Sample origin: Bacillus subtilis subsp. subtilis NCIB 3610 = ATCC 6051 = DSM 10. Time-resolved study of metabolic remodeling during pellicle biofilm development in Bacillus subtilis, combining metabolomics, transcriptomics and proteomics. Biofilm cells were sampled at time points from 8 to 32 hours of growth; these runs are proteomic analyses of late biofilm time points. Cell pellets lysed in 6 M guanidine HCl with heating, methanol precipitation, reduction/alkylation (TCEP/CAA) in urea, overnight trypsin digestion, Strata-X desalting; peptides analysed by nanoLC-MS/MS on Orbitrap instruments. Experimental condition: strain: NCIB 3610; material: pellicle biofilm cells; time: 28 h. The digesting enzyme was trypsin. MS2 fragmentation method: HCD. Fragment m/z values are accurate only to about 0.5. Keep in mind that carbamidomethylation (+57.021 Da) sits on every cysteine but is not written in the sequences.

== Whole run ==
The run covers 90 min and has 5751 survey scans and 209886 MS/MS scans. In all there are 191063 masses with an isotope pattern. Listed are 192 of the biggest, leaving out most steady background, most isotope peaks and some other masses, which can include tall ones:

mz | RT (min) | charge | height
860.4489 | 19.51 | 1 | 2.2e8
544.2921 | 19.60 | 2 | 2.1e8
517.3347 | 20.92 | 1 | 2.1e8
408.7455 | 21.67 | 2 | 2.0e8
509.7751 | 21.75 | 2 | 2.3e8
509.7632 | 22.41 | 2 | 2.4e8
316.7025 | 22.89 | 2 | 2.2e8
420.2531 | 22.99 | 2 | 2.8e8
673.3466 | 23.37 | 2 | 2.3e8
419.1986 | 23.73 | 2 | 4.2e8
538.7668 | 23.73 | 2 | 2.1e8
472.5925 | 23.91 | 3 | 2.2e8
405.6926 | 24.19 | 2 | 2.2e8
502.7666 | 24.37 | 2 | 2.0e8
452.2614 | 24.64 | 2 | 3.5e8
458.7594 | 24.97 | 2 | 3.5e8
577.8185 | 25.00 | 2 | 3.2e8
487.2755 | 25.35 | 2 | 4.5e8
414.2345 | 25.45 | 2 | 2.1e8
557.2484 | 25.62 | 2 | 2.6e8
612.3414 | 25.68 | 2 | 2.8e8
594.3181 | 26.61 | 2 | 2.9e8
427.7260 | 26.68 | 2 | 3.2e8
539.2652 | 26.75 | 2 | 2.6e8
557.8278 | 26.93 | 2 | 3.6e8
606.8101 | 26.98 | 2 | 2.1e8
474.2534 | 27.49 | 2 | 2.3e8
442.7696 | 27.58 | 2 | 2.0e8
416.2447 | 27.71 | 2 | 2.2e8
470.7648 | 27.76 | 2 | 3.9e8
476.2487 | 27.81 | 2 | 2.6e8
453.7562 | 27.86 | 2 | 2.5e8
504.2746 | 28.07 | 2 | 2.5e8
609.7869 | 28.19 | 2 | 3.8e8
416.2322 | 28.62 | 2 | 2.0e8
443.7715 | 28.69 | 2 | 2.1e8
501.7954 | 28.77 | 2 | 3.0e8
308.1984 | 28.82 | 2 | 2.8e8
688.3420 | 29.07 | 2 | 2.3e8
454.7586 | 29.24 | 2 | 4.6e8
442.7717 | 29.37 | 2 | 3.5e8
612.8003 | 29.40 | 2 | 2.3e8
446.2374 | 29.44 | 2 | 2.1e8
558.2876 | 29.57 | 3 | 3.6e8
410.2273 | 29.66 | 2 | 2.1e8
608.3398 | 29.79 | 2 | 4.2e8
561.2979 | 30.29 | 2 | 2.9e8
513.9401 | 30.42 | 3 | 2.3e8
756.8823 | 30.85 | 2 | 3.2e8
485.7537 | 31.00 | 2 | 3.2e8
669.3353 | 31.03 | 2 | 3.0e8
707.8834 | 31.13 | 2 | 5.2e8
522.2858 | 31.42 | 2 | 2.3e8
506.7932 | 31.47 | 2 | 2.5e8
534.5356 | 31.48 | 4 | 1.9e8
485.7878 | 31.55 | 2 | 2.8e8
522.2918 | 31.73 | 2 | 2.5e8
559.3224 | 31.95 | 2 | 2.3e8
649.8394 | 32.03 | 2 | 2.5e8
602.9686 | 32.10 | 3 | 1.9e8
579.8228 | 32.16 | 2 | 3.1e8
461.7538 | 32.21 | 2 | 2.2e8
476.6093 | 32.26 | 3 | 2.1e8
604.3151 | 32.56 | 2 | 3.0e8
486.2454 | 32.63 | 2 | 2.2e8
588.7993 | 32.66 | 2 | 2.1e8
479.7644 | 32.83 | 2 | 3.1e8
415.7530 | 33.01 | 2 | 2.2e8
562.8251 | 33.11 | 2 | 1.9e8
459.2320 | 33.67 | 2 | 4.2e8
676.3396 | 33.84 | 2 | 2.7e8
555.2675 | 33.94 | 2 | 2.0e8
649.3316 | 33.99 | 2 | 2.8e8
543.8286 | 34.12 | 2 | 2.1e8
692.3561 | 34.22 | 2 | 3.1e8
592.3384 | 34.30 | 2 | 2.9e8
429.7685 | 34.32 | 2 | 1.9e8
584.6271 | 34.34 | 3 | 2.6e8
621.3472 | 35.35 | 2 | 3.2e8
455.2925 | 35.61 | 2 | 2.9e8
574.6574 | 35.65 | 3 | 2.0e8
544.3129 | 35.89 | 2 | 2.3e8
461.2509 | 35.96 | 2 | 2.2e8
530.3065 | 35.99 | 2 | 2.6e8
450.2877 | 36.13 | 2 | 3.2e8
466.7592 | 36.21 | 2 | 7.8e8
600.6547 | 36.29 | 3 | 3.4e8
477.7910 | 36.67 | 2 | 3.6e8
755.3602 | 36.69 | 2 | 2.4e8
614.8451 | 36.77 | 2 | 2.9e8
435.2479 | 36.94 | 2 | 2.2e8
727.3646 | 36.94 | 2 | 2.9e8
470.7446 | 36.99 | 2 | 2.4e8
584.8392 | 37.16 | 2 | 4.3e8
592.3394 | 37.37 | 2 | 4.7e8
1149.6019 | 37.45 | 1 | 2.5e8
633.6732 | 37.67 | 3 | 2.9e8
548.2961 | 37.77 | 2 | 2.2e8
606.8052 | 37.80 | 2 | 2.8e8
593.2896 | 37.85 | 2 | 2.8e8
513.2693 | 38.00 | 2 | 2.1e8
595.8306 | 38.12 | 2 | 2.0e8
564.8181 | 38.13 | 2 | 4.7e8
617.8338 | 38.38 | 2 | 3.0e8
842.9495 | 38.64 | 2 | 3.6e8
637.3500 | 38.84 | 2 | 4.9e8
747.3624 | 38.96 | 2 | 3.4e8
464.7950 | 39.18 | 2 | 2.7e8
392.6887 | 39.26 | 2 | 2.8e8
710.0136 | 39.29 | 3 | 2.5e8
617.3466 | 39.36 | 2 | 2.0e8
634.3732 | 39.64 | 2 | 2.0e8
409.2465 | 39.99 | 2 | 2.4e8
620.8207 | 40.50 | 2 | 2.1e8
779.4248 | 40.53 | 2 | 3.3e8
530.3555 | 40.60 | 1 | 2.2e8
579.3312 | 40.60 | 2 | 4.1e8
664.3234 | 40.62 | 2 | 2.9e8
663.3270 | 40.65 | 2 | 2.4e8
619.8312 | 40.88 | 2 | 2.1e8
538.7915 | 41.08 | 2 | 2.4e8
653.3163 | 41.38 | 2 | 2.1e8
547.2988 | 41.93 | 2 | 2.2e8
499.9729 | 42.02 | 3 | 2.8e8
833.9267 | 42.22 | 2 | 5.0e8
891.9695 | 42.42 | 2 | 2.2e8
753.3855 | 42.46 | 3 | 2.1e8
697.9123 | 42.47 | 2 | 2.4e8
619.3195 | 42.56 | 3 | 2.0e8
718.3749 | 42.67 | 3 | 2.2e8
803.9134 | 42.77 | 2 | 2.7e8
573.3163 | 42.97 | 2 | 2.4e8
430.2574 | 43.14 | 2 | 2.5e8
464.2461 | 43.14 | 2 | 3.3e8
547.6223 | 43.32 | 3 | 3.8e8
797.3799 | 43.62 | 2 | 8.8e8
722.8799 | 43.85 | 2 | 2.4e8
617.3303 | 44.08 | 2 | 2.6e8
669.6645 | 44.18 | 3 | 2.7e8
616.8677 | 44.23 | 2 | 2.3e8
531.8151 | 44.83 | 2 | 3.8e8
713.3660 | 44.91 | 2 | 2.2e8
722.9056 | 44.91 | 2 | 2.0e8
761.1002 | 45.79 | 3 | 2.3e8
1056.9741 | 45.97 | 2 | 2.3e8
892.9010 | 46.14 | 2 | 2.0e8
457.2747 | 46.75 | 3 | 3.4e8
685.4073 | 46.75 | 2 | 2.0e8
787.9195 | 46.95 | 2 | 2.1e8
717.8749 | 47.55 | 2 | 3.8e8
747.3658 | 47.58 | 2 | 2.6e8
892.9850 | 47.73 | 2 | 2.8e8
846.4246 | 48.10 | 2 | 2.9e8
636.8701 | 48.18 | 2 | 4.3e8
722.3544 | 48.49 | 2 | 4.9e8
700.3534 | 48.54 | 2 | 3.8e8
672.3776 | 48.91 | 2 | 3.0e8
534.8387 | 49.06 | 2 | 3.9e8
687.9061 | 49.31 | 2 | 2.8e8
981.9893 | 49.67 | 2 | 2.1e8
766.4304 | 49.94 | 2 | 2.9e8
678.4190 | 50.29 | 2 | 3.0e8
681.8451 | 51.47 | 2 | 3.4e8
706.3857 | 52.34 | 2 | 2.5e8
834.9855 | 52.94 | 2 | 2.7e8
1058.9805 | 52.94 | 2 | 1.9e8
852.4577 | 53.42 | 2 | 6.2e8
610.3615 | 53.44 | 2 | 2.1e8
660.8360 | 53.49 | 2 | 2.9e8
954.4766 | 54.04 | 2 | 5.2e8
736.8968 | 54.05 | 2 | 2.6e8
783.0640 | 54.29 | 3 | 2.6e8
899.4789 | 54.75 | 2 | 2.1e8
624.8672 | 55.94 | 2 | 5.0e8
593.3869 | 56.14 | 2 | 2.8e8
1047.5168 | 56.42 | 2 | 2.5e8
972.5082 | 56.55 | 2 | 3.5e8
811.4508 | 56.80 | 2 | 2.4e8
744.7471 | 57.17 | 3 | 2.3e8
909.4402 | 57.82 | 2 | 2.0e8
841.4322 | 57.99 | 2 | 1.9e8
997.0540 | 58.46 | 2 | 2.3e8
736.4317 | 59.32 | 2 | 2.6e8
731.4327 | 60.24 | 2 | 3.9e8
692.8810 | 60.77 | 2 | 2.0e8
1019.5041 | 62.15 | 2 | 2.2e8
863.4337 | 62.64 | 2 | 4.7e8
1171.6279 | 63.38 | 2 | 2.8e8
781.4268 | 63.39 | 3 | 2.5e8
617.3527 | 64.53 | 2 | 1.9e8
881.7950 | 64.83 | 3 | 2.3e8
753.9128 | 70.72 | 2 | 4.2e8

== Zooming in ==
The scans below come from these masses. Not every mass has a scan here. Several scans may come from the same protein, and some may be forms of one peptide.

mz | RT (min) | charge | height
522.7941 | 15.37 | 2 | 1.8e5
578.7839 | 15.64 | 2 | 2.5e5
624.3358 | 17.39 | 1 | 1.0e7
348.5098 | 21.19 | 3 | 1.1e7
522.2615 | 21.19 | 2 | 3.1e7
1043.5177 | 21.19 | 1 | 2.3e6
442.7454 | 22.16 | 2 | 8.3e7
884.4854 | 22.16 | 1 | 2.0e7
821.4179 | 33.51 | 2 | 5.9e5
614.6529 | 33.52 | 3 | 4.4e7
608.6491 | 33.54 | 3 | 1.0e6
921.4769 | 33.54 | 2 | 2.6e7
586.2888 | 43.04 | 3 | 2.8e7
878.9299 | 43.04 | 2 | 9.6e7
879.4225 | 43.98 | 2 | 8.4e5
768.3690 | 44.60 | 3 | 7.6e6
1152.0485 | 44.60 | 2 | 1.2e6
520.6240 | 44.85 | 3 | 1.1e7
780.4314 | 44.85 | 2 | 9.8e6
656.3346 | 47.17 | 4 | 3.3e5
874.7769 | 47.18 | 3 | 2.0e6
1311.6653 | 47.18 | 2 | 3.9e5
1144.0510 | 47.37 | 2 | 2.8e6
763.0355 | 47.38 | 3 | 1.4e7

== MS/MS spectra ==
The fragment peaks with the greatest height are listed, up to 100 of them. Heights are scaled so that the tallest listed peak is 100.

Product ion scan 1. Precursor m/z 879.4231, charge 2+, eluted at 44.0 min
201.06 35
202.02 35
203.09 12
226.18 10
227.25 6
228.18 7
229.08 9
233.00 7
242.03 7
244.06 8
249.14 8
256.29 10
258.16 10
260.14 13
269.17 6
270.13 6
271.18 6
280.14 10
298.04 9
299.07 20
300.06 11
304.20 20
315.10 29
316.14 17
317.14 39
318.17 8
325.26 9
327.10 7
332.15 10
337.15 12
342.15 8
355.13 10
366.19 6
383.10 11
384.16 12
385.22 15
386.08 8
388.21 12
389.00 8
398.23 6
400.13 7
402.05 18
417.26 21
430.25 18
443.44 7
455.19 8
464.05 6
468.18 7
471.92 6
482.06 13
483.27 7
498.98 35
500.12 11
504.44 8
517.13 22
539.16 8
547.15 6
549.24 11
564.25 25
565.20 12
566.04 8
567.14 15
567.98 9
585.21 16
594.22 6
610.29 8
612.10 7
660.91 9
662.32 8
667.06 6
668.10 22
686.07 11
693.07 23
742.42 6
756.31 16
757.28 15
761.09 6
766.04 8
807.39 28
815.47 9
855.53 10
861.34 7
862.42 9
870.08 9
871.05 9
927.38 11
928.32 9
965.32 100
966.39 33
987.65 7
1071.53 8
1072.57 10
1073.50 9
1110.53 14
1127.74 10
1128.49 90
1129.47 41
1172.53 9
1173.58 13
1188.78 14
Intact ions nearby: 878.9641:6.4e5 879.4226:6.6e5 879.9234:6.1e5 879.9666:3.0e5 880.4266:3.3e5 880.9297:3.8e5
Match: SINSDLYSANEFIQ(deam)R (99%)
Annotated peaks: y2 (304.20); y3 (417.26); y4 (564.25); y6 (807.39); y8 (965.32); y9 (1128.49); b2 (201.06); b3 (315.10); b4 (402.05); b5 (517.13); y3-NH3 (400.13); y4-NH3 (547.15); y7-NH3 (861.34); b3-NH3 (298.04); b4-H2O (384.16); b8-H2O (862.42); y4 isotope (565.20); y8 isotope (966.39); y9 isotope (1129.47)

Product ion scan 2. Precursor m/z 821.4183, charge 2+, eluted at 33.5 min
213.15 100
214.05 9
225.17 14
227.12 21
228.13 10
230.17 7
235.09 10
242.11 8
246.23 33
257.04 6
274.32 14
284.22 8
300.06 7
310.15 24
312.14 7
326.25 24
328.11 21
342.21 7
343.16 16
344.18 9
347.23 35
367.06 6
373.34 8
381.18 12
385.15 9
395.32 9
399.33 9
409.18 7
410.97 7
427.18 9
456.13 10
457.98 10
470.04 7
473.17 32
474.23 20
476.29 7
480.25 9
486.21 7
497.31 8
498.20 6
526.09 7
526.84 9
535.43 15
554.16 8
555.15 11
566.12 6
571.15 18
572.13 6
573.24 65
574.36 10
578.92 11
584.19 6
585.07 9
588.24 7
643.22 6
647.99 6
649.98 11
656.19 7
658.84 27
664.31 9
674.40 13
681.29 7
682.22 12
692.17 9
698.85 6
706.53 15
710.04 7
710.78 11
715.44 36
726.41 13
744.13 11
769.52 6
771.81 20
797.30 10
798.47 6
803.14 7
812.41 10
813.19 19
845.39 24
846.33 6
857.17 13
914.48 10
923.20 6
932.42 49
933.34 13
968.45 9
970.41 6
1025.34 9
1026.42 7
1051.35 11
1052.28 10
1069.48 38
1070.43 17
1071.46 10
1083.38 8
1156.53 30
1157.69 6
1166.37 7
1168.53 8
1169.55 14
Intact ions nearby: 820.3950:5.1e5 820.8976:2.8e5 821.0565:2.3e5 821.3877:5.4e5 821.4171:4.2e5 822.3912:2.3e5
Match: VILCSHSGNTPETVK (99%)
Annotated peaks: y2 (246.23); y3 (347.23); y4 (476.29); y6 (674.40); y8 (845.39); y9 (932.42); y10 (1069.48); y11 (1156.53); y11++ (578.92); y12++ (658.84); y13++ (715.44); y14++ (771.81); b2 (213.15); b3 (326.25); b4 (486.21); b7 (797.30); b9 (968.45); y9-H2O (914.48); y10++ or b10++ (535.43); b5 or y5 (573.24); p-H2O++ (812.41); b7 isotope (798.47); y8 isotope (846.33); y9 isotope (933.34); y10 isotope (1070.43); y11 isotope (1157.69)

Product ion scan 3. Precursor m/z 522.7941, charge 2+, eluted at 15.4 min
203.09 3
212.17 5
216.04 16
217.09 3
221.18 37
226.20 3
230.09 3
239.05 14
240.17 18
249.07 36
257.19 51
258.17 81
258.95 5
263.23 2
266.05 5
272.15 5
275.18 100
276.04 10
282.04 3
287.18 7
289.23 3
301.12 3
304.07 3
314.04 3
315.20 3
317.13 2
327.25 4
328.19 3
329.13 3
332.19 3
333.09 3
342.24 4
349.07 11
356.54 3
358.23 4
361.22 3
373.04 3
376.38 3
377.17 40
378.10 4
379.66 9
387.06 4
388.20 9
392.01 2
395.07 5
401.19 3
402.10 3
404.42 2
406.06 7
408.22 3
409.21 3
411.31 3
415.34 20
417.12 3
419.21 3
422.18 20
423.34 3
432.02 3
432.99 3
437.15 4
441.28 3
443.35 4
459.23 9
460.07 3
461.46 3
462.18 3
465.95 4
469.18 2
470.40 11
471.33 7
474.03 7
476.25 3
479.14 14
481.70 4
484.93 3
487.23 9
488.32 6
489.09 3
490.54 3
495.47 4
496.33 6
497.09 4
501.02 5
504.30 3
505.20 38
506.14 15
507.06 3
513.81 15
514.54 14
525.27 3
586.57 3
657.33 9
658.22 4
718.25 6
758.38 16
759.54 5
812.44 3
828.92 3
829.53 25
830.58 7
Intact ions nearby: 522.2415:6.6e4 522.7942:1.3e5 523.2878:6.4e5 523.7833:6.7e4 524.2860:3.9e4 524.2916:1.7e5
Match: SQATAK(but)VNR (60%)
Annotated peaks: y3 (388.20); y6 (758.38); y6++ (379.66); y7 (829.53); y7++ (415.34); y8++ (479.14); b2 (216.04); b3 (287.18); b5 (459.23); y7-NH3 (812.44); y8-H2O++ (470.40); y5 or b6 (657.33); p-H2O++ (513.81); b5 isotope (460.07); y6 isotope (759.54); y7 isotope (830.58)

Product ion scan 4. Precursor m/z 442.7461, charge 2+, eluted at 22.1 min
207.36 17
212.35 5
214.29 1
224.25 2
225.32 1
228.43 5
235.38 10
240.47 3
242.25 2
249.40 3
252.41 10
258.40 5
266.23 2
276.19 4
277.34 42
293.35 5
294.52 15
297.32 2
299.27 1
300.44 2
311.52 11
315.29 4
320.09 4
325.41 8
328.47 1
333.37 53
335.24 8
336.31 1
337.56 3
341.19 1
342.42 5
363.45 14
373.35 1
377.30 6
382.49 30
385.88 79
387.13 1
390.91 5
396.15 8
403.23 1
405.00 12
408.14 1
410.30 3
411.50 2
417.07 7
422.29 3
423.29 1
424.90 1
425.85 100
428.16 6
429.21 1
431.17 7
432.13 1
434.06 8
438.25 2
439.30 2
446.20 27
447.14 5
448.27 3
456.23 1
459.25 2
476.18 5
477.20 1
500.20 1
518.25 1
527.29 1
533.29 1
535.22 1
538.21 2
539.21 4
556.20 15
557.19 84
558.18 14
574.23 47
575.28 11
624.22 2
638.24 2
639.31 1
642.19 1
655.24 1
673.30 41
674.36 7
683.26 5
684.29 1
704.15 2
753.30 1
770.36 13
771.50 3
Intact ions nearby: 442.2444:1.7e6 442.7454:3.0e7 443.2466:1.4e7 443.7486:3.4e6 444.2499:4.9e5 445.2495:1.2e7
Match: NPVQLGEK (99%)
Annotated peaks: y2 (276.19); y4 (446.20); y5 (574.23); y6 (673.30); y7 (770.36); y7++ (385.88); b4 (439.30); y4-H2O (428.16); y5-H2O (556.20); y5-NH3 (557.19); y4 isotope (447.14); y5-NH3 isotope (558.18); y5 isotope (575.28); y6 isotope (674.36); y7 isotope (771.50)

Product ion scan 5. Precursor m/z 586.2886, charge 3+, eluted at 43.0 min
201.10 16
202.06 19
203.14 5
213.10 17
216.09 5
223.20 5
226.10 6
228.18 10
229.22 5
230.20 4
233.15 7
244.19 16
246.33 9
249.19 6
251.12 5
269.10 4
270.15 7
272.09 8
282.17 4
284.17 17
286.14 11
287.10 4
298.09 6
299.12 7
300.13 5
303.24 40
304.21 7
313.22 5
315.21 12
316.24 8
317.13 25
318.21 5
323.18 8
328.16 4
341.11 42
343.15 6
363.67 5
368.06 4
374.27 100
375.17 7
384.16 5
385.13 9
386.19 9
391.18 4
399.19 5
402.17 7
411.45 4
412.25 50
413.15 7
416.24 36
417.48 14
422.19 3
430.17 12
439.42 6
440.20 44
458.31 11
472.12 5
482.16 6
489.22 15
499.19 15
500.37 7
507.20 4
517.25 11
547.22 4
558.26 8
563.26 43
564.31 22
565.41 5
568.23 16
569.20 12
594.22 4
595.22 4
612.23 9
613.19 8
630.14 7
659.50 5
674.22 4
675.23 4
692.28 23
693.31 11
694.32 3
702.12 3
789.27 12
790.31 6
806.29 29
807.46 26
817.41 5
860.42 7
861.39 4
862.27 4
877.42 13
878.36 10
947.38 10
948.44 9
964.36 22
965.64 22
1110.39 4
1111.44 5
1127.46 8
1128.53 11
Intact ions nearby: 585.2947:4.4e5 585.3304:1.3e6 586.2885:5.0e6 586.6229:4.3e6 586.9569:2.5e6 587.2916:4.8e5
Relative to scan 1, this peptide measures about 0.99 Da lighter. Shared peaks include that scan's b2, b3, b4 and b5.
Match: SINSDLYSANEFIQR (99%)
Annotated peaks: y2 (303.24); y3 (416.24); y4 (563.26); y5 (692.28); y6 (806.29); y7 (877.42); y8 (964.36); y9 (1127.46); b2 (201.10); b3 (315.21); b4 (402.17); b5 (517.25); y2-NH3 (286.14); y3-NH3 (399.19); y7-H2O++ (430.17); y8-NH3 (947.38); b3-NH3 (298.09); b4-H2O (384.16); b4-NH3 (385.13); b5-H2O (499.19); a5 (489.22); y5 isotope (693.31)

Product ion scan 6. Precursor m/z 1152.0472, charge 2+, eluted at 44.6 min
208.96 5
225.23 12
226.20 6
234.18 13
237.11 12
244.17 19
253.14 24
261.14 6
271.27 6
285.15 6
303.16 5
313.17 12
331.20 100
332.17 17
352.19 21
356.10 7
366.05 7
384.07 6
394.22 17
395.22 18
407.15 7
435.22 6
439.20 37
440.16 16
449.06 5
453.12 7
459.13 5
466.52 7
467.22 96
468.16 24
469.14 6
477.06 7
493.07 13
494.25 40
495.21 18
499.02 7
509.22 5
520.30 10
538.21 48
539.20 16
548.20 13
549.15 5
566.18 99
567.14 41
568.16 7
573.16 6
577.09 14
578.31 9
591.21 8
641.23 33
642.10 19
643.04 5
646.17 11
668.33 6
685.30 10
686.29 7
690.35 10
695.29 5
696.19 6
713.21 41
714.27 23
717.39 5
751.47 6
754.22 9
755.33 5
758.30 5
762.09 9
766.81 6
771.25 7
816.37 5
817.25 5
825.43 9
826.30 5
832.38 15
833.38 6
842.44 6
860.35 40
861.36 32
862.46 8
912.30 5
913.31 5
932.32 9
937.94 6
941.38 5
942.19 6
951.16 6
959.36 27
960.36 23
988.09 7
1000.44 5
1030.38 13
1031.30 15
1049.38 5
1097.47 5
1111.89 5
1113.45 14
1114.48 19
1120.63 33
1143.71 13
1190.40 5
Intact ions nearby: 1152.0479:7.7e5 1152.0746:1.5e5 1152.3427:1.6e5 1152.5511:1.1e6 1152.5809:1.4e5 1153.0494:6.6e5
Match: TIDHVFFVACGGSSAIM(ox)YPSK (99%)
Annotated peaks: y2 (234.18); y3 (331.20); y4 (494.25); y5 (641.23); y6 (754.22); y7 (825.43); y8 (912.30); y11 (1113.45); b4 (467.22); b5 (566.18); b6 (713.21); b7 (860.35); b8 (959.36); b9 (1030.38); b10 (1190.40); b4-H2O (449.06); b5-H2O (548.20); b6-H2O (695.29); b7-H2O (842.44); b8-H2O (941.38); a4 (439.20); a5 (538.21); a6 (685.30); a7 (832.38); y3-H2O or b3-NH3 (313.17); b4 isotope (468.16); b5-H2O isotope (549.15); b5 isotope (567.14); b6 isotope (714.27); y6 isotope (755.33); y7 isotope (826.30)

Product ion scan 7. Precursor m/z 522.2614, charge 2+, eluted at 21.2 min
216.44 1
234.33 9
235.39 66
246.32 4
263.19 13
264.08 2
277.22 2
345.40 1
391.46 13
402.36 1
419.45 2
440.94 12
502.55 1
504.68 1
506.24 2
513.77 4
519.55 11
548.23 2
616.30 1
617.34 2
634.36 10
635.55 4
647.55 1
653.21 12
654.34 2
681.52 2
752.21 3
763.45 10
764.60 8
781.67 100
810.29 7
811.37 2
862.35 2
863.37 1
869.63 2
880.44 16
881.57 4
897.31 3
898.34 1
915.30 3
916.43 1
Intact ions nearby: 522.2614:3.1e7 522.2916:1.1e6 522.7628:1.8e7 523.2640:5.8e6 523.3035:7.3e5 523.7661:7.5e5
Match: YVFDRESK (99%)
Annotated peaks: y2 (234.33); y4 (519.55); y5 (634.36); y6 (781.67); y6++ (391.46); y7++ (440.94); b2 (263.19); b5 (681.52); b6 (810.29); b7 (897.31); y6-H2O (763.45); a2 (235.39); y7 or b7-NH3 (880.44); y5 isotope (635.55); b6 isotope (811.37); b7 isotope (898.34)

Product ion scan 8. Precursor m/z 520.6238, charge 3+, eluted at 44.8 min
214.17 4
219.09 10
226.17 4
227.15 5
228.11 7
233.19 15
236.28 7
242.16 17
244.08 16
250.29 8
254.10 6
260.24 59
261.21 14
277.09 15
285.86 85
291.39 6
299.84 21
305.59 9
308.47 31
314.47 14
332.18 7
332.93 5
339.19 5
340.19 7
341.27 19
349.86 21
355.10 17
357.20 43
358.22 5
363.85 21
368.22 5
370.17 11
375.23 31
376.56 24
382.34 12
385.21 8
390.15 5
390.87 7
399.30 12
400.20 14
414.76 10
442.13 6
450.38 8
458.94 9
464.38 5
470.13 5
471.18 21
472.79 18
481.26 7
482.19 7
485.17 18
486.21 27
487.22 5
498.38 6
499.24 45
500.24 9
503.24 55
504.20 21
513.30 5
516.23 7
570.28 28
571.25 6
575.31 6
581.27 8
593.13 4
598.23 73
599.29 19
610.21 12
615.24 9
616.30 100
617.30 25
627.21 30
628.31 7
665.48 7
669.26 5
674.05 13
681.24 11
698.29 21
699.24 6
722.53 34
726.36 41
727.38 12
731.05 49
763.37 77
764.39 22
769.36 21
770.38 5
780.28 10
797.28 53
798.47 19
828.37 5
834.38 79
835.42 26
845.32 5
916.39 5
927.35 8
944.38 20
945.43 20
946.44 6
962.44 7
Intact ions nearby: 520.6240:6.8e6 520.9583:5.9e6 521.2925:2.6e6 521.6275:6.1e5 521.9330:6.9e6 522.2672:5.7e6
Match: VNREVQAFLQDLK (99%)
Annotated peaks: y2 (260.24); y3 (375.23); y4 (503.24); y5 (616.30); y6 (763.37); y6++ (382.34); y7 (834.38); y8 (962.44); y11++ (674.05); y12++ (731.05); b2 (214.17); b3 (370.17); b4 (499.24); b4++ (250.29); b5 (598.23); b6 (726.36); b6++ (363.85); b7 (797.28); b7++ (399.30); b8 (944.38); y2-H2O (242.16); y3-H2O (357.20); y4-NH3 (486.21); b4-H2O (481.26); b5-NH3 (581.27); a4 (471.18); a5 (570.28); b8++ or y8-H2O++ (472.79); y4-NH3 isotope (487.22); b4 isotope (500.24); y4 isotope (504.20); y5 isotope (617.30); b6 isotope (727.38); y6 isotope (764.39); b7 isotope (798.47); y7 isotope (835.42)

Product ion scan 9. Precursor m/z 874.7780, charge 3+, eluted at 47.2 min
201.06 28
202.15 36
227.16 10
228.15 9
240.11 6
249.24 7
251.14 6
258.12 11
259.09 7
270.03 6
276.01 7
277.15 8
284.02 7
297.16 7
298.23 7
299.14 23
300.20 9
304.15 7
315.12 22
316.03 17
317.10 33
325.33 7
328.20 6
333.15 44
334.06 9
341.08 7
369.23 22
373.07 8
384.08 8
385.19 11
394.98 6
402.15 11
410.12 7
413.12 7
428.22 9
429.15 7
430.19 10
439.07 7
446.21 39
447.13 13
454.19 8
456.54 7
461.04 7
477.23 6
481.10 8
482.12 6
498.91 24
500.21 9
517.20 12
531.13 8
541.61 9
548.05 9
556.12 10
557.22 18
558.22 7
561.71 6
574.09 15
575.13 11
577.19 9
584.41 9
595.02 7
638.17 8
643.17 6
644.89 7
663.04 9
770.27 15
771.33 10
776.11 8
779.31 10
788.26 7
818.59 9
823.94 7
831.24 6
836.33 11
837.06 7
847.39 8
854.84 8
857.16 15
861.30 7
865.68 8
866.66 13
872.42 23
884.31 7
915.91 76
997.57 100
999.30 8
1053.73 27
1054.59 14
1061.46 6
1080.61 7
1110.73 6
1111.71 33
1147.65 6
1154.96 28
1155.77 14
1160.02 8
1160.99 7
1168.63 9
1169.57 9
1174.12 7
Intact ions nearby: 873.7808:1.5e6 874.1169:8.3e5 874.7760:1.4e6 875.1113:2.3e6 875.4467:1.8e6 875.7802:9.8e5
Against scan 5, this peptide measures about 865.47 Da heavier. The peaks in common include that scan's b2, b3, b4 and b5. Moved by the same mass: scan 5's y2 to 1168.63 (y10 here).
Match: SINSDLYSANEFIQRNPVQLGEK (99%)
Annotated peaks: y3 (333.15); y4 (446.21); y10 (1168.63); y13++ (779.31); y14++ (836.33); y15++ (872.42); y16++ (915.91); y18++ (1053.73); b2 (201.06); b3 (315.12); b4 (402.15); b5 (517.20); b21++ (1174.12); y2-H2O (258.12); y5-NH3 (557.22); b3-H2O (297.16); y4-H2O or y11+++ (428.22); y4 isotope (447.13); y5-NH3 isotope (558.22)

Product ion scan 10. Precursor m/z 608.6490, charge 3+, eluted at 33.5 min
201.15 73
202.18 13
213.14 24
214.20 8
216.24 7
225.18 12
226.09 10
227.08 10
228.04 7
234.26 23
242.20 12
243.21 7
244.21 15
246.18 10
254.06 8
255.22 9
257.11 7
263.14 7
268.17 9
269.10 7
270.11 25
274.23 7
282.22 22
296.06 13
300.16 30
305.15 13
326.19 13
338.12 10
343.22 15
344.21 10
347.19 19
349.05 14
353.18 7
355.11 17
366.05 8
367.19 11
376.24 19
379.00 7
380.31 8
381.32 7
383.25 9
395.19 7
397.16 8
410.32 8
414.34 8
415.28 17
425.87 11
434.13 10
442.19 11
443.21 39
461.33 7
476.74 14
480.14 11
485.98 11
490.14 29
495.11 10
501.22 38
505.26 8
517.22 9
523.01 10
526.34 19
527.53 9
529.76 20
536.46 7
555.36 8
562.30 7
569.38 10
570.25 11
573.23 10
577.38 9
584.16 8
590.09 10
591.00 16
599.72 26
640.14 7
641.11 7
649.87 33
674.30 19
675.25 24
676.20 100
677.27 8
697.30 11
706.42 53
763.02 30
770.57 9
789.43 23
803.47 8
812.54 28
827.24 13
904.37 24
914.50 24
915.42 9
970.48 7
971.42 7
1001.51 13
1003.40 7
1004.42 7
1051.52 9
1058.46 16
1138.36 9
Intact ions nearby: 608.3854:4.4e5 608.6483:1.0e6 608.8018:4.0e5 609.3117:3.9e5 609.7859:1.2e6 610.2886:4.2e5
Match: SLVILCSHSGNT(-h2o)PETVK (40%); SLVILCSHS(-h2o)GNTPETVK (25%); SLVILCS(-h2o)HSGNTPETVK (10%)
These differ only in where the modification sits.
Annotated peaks (top candidate): y2 (246.18); y3 (347.19); y5 (573.23); y8++ (414.34); y9 (914.50); y10 (1051.52); y11++ (570.25); y12++ (649.87); y13++ (706.42); y14++ (763.02); y15++ (812.54); b2 (201.15); b3 (300.16); y5-H2O (555.36); y15-H2O++ (803.47); b4-H2O (395.19); b5 or y10++ (526.34); y9 isotope (915.42)

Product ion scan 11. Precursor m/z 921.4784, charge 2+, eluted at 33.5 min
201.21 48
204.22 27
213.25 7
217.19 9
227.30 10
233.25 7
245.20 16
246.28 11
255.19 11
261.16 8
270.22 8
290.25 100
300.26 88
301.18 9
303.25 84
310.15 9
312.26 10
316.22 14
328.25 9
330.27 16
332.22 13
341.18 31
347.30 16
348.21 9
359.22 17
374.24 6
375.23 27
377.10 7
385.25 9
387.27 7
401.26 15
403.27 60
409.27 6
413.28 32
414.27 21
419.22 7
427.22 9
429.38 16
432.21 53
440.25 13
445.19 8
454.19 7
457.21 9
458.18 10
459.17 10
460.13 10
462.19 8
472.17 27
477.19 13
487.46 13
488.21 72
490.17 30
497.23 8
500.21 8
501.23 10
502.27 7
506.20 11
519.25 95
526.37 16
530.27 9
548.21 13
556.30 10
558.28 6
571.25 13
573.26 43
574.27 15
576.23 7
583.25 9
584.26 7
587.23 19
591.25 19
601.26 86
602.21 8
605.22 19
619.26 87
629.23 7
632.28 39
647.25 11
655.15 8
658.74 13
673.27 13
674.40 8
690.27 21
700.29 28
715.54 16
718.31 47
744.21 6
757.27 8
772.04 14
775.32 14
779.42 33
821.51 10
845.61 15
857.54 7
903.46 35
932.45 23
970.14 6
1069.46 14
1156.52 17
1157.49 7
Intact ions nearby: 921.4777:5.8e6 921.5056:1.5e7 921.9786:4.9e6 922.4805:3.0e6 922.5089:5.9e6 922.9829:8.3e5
Relative to scan 2, the neutral mass is about 200.12 Da heavier. Shared peaks include scan 2's y3, y8, y9, y10, y11, y13++ and y14++. Shifted by that mass: that scan's b2 to 413.28 (b4 here), b3 to 526.37 (b5 here).
Match: SLVILCSHSGNTPETVK (99%)
Annotated peaks: y3 (347.30); y5 (573.26); y8 (845.61); y9 (932.45); y10 (1069.46); y11 (1156.52); y13++ (715.54); y14++ (772.04); y15++ (821.51); b2 (201.21); b3 (300.26); b4 (413.28); b5 (526.37); y3-NH3 (330.27); y5-NH3 (556.30); a4 (385.25); y5 isotope (574.27); y11 isotope (1157.49)

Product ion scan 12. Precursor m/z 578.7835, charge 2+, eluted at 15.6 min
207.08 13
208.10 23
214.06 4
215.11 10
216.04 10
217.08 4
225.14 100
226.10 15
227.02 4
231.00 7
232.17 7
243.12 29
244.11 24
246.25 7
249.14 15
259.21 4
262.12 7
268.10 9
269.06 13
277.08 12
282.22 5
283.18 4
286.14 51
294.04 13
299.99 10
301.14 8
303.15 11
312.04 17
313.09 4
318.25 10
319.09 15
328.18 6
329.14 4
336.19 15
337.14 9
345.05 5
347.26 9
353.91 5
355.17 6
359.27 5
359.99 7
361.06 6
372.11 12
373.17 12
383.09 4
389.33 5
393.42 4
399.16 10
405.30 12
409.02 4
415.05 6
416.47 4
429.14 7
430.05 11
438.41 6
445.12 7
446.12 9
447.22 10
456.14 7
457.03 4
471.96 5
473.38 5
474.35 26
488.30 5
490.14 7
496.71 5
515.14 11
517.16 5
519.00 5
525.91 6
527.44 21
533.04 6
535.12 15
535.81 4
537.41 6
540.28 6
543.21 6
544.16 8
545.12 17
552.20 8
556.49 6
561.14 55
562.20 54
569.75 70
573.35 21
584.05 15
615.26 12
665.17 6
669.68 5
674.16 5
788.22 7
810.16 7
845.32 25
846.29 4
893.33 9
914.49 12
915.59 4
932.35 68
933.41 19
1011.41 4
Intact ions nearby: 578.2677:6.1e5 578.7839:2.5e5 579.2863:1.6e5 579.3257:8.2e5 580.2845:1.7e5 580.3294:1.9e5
Against scan 2, the neutral mass is about 485.27 Da lighter. The peaks in common include that scan's y2, y3, y8 and y9. Shifted by that mass: that scan's b7 to 312.04 (b3 here).
Match: SHSGNTPETVK (99%)
Annotated peaks: y2 (246.25); y3 (347.26); y5 (573.35); y8 (845.32); y9 (932.35); b2 (225.14); b3 (312.04); b6 (584.05); b8 (810.16); b2-H2O (207.08); b3-H2O (294.04); b9-H2O (893.33); p-H2O++ (569.75); y8 isotope (846.29); y9 isotope (933.41)

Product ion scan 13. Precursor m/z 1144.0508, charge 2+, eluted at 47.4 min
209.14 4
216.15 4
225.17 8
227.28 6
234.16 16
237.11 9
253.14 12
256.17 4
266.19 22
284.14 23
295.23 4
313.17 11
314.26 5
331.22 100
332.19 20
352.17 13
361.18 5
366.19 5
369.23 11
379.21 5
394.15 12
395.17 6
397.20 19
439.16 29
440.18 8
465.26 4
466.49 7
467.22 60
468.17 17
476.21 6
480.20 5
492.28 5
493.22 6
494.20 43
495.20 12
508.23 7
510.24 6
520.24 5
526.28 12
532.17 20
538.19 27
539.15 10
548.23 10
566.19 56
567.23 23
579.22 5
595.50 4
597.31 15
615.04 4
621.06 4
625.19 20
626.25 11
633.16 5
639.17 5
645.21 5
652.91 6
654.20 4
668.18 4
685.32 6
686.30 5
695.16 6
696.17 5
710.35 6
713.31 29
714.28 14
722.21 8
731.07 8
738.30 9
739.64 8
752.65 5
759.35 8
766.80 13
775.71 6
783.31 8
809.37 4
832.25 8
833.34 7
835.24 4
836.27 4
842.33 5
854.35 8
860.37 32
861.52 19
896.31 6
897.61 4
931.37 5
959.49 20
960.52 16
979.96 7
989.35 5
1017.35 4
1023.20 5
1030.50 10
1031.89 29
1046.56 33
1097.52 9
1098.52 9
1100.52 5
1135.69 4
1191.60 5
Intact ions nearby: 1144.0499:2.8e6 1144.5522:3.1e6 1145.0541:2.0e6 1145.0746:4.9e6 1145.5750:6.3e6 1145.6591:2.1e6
Compared with scan 6, the neutral mass is about 15.99 Da lighter. The peaks in common include scan 6's b5, b6, b7, b8, b9, y2, y3 and y4. Moved by the same mass: that scan's y5 to 625.19, y6 to 738.30, y7 to 809.37, y8 to 896.31, y11 to 1097.52.
Match: TIDHVFFVACGGSSAIMYPSK (99%)
Annotated peaks: y2 (234.16); y3 (331.22); y4 (494.20); y5 (625.19); y6 (738.30); y7 (809.37); y8 (896.31); y11 (1097.52); b4 (467.22); b5 (566.19); b6 (713.31); b7 (860.37); b8 (959.49); b9 (1030.50); y2-H2O (216.15); y3-H2O (313.17); y4-H2O (476.21); b5-H2O (548.23); b7-H2O (842.33); a4 (439.16); a5 (538.19); a6 (685.32); a8 (931.37); b4 isotope (468.17); y4 isotope (495.20); b5 isotope (567.23); y5 isotope (626.25); b6 isotope (714.28)

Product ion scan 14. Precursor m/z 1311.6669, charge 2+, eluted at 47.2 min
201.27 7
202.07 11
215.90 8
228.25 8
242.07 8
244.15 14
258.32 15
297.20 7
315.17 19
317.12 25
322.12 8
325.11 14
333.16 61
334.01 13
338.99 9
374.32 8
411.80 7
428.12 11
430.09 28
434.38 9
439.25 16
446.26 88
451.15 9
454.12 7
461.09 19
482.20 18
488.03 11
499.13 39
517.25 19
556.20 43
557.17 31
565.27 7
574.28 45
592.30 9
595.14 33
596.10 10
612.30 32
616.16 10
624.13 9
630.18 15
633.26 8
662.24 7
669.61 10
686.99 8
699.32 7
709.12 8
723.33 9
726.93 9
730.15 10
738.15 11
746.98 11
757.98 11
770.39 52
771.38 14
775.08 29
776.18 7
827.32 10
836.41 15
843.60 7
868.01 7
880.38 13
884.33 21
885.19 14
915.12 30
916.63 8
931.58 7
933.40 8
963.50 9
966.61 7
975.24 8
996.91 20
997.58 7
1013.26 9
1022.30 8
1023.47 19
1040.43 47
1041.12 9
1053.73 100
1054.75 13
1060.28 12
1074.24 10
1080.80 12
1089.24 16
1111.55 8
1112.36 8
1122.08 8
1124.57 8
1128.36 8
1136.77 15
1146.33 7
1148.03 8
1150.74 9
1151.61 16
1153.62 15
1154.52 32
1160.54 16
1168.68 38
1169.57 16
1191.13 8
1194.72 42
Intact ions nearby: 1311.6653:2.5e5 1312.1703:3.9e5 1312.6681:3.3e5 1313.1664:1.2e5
The same neutral mass as scan 9, at another charge and at about the same time. Recurring here: that scan's b3, b5, y3, y4, y10, y14++ and y18++.
Match: SINSDLYSANEFIQRNPVQLGEK (99%)
Annotated peaks: y3 (333.16); y4 (446.26); y5 (574.28); y7 (770.39); y8 (884.33); y9 (1040.43); y10 (1168.68); y14++ (836.41); y18++ (1053.73); y20++ (1154.52); b3 (315.17); b5 (517.25); b6 (630.18); b8 (880.38); y10-NH3 (1151.61); b3-H2O (297.20); b5-H2O (499.13); b6-H2O (612.30); b9-H2O (933.40); y7 isotope (771.38); y8 isotope (885.19); y10 isotope (1169.57)

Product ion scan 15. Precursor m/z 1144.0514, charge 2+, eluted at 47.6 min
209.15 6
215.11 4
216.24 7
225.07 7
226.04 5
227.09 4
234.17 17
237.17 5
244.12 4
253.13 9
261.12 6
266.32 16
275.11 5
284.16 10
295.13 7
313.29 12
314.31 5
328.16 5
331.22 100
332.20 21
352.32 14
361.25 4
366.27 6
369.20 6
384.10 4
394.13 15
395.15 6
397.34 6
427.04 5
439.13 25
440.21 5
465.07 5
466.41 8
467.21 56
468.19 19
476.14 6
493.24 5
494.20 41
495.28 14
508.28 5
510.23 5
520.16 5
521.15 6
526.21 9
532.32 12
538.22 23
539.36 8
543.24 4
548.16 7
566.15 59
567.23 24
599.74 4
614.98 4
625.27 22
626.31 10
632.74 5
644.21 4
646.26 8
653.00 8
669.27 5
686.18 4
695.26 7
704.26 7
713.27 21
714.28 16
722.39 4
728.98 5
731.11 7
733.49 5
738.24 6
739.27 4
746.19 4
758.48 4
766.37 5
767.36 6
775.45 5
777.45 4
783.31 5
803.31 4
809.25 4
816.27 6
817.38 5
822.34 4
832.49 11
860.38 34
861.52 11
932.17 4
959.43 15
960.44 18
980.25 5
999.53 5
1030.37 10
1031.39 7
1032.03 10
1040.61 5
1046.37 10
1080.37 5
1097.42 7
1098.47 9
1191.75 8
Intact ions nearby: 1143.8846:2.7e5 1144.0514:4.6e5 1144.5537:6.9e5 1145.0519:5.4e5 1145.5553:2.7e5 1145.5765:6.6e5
Same precursor as scan 13 and at about the same time. Recurring here: that scan's b7, b8, b9, y2, y3, y4, y5 and y11.
Match: TIDHVFFVACGGSSAIMYPSK (99%)
Annotated peaks: y2 (234.17); y3 (331.22); y4 (494.20); y5 (625.27); y11 (1097.42); b2 (215.11); b4 (467.21); b5 (566.15); b6 (713.27); b7 (860.38); b8 (959.43); b9 (1030.37); b5-H2O (548.16); b6-H2O (695.26); a4 (439.13); a5 (538.22); a7 (832.49); b4 isotope (468.19); y4 isotope (495.28); b5 isotope (567.23); y5 isotope (626.31); b9 isotope (1031.39)

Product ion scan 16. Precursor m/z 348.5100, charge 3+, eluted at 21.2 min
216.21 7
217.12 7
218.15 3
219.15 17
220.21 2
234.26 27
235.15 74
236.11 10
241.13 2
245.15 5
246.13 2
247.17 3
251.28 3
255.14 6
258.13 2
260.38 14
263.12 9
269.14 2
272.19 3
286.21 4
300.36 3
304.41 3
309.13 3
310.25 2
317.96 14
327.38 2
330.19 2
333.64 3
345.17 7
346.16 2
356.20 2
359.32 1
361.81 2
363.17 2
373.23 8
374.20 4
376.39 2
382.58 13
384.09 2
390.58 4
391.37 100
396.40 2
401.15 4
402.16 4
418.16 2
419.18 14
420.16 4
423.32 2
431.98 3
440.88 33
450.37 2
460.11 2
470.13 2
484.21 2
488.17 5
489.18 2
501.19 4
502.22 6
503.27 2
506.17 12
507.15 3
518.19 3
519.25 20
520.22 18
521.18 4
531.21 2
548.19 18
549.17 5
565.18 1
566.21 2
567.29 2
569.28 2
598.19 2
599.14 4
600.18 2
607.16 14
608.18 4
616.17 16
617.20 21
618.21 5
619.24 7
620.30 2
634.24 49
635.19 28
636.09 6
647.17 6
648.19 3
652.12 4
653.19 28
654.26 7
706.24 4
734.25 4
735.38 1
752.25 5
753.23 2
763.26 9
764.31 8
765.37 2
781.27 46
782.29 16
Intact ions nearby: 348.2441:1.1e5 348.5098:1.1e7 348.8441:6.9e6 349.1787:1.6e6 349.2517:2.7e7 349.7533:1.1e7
The same neutral mass as scan 7, at another charge and at about the same time. The peaks in common include scan 7's b2, y2, y4, y5, y6, y6++ and y7++.
Match: YVFDRESK (99%)
Annotated peaks: y2 (234.26); y4 (519.25); y4++ (260.38); y5 (634.24); y5++ (317.96); y6 (781.27); y6++ (391.37); y7++ (440.88); b2 (263.12); y3-H2O (345.17); a2 (235.15); y6 isotope (782.29)

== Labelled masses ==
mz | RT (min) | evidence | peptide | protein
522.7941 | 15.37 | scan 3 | SQATAK(but)VNR (uncertain) | frlB, if the peptide is right
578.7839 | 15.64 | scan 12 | SHSGNTPETVK | frlB
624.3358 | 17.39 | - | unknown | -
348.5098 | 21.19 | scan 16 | YVFDRESK | frlB
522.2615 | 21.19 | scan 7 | YVFDRESK | frlB
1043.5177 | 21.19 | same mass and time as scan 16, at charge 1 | YVFDRESK | frlB
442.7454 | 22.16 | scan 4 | NPVQLGEK | frlB
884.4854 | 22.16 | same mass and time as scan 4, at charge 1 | NPVQLGEK | frlB
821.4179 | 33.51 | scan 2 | VILCSHSGNTPETVK | frlB
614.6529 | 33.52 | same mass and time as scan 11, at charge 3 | SLVILCSHSGNTPETVK | frlB
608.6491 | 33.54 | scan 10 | SLVILCSHSGNT(-h2o)PETVK (only a guess) | frlB, if the peptide is right
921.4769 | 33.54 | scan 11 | SLVILCSHSGNTPETVK | frlB
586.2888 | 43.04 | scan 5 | SINSDLYSANEFIQR | frlB
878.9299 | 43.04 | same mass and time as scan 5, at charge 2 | SINSDLYSANEFIQR | frlB
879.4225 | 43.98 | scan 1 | SINSDLYSANEFIQ(deam)R | frlB
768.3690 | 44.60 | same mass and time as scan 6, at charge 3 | TIDHVFFVACGGSSAIM(ox)YPSK | frlB
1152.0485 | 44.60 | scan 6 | TIDHVFFVACGGSSAIM(ox)YPSK | frlB
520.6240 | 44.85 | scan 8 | VNREVQAFLQDLK | frlB
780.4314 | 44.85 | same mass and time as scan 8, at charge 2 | VNREVQAFLQDLK | frlB
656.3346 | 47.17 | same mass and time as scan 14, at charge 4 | SINSDLYSANEFIQRNPVQLGEK | frlB
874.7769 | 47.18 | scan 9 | SINSDLYSANEFIQRNPVQLGEK | frlB
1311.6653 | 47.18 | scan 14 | SINSDLYSANEFIQRNPVQLGEK | frlB
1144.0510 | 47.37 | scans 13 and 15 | TIDHVFFVACGGSSAIMYPSK | frlB
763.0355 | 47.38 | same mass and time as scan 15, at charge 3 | TIDHVFFVACGGSSAIMYPSK | frlB

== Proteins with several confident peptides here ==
- Scans 1, 2, 4, 5, 6, 7, 8, 9, 11, 12, 13, 14, 15 and 16: 9 peptides of Fructosamine deglycase FrlB (frlB, O32157). These scans cover residues 8-20 and 23-91 of its 328 residues. Scans 3 and 10 may belong here too.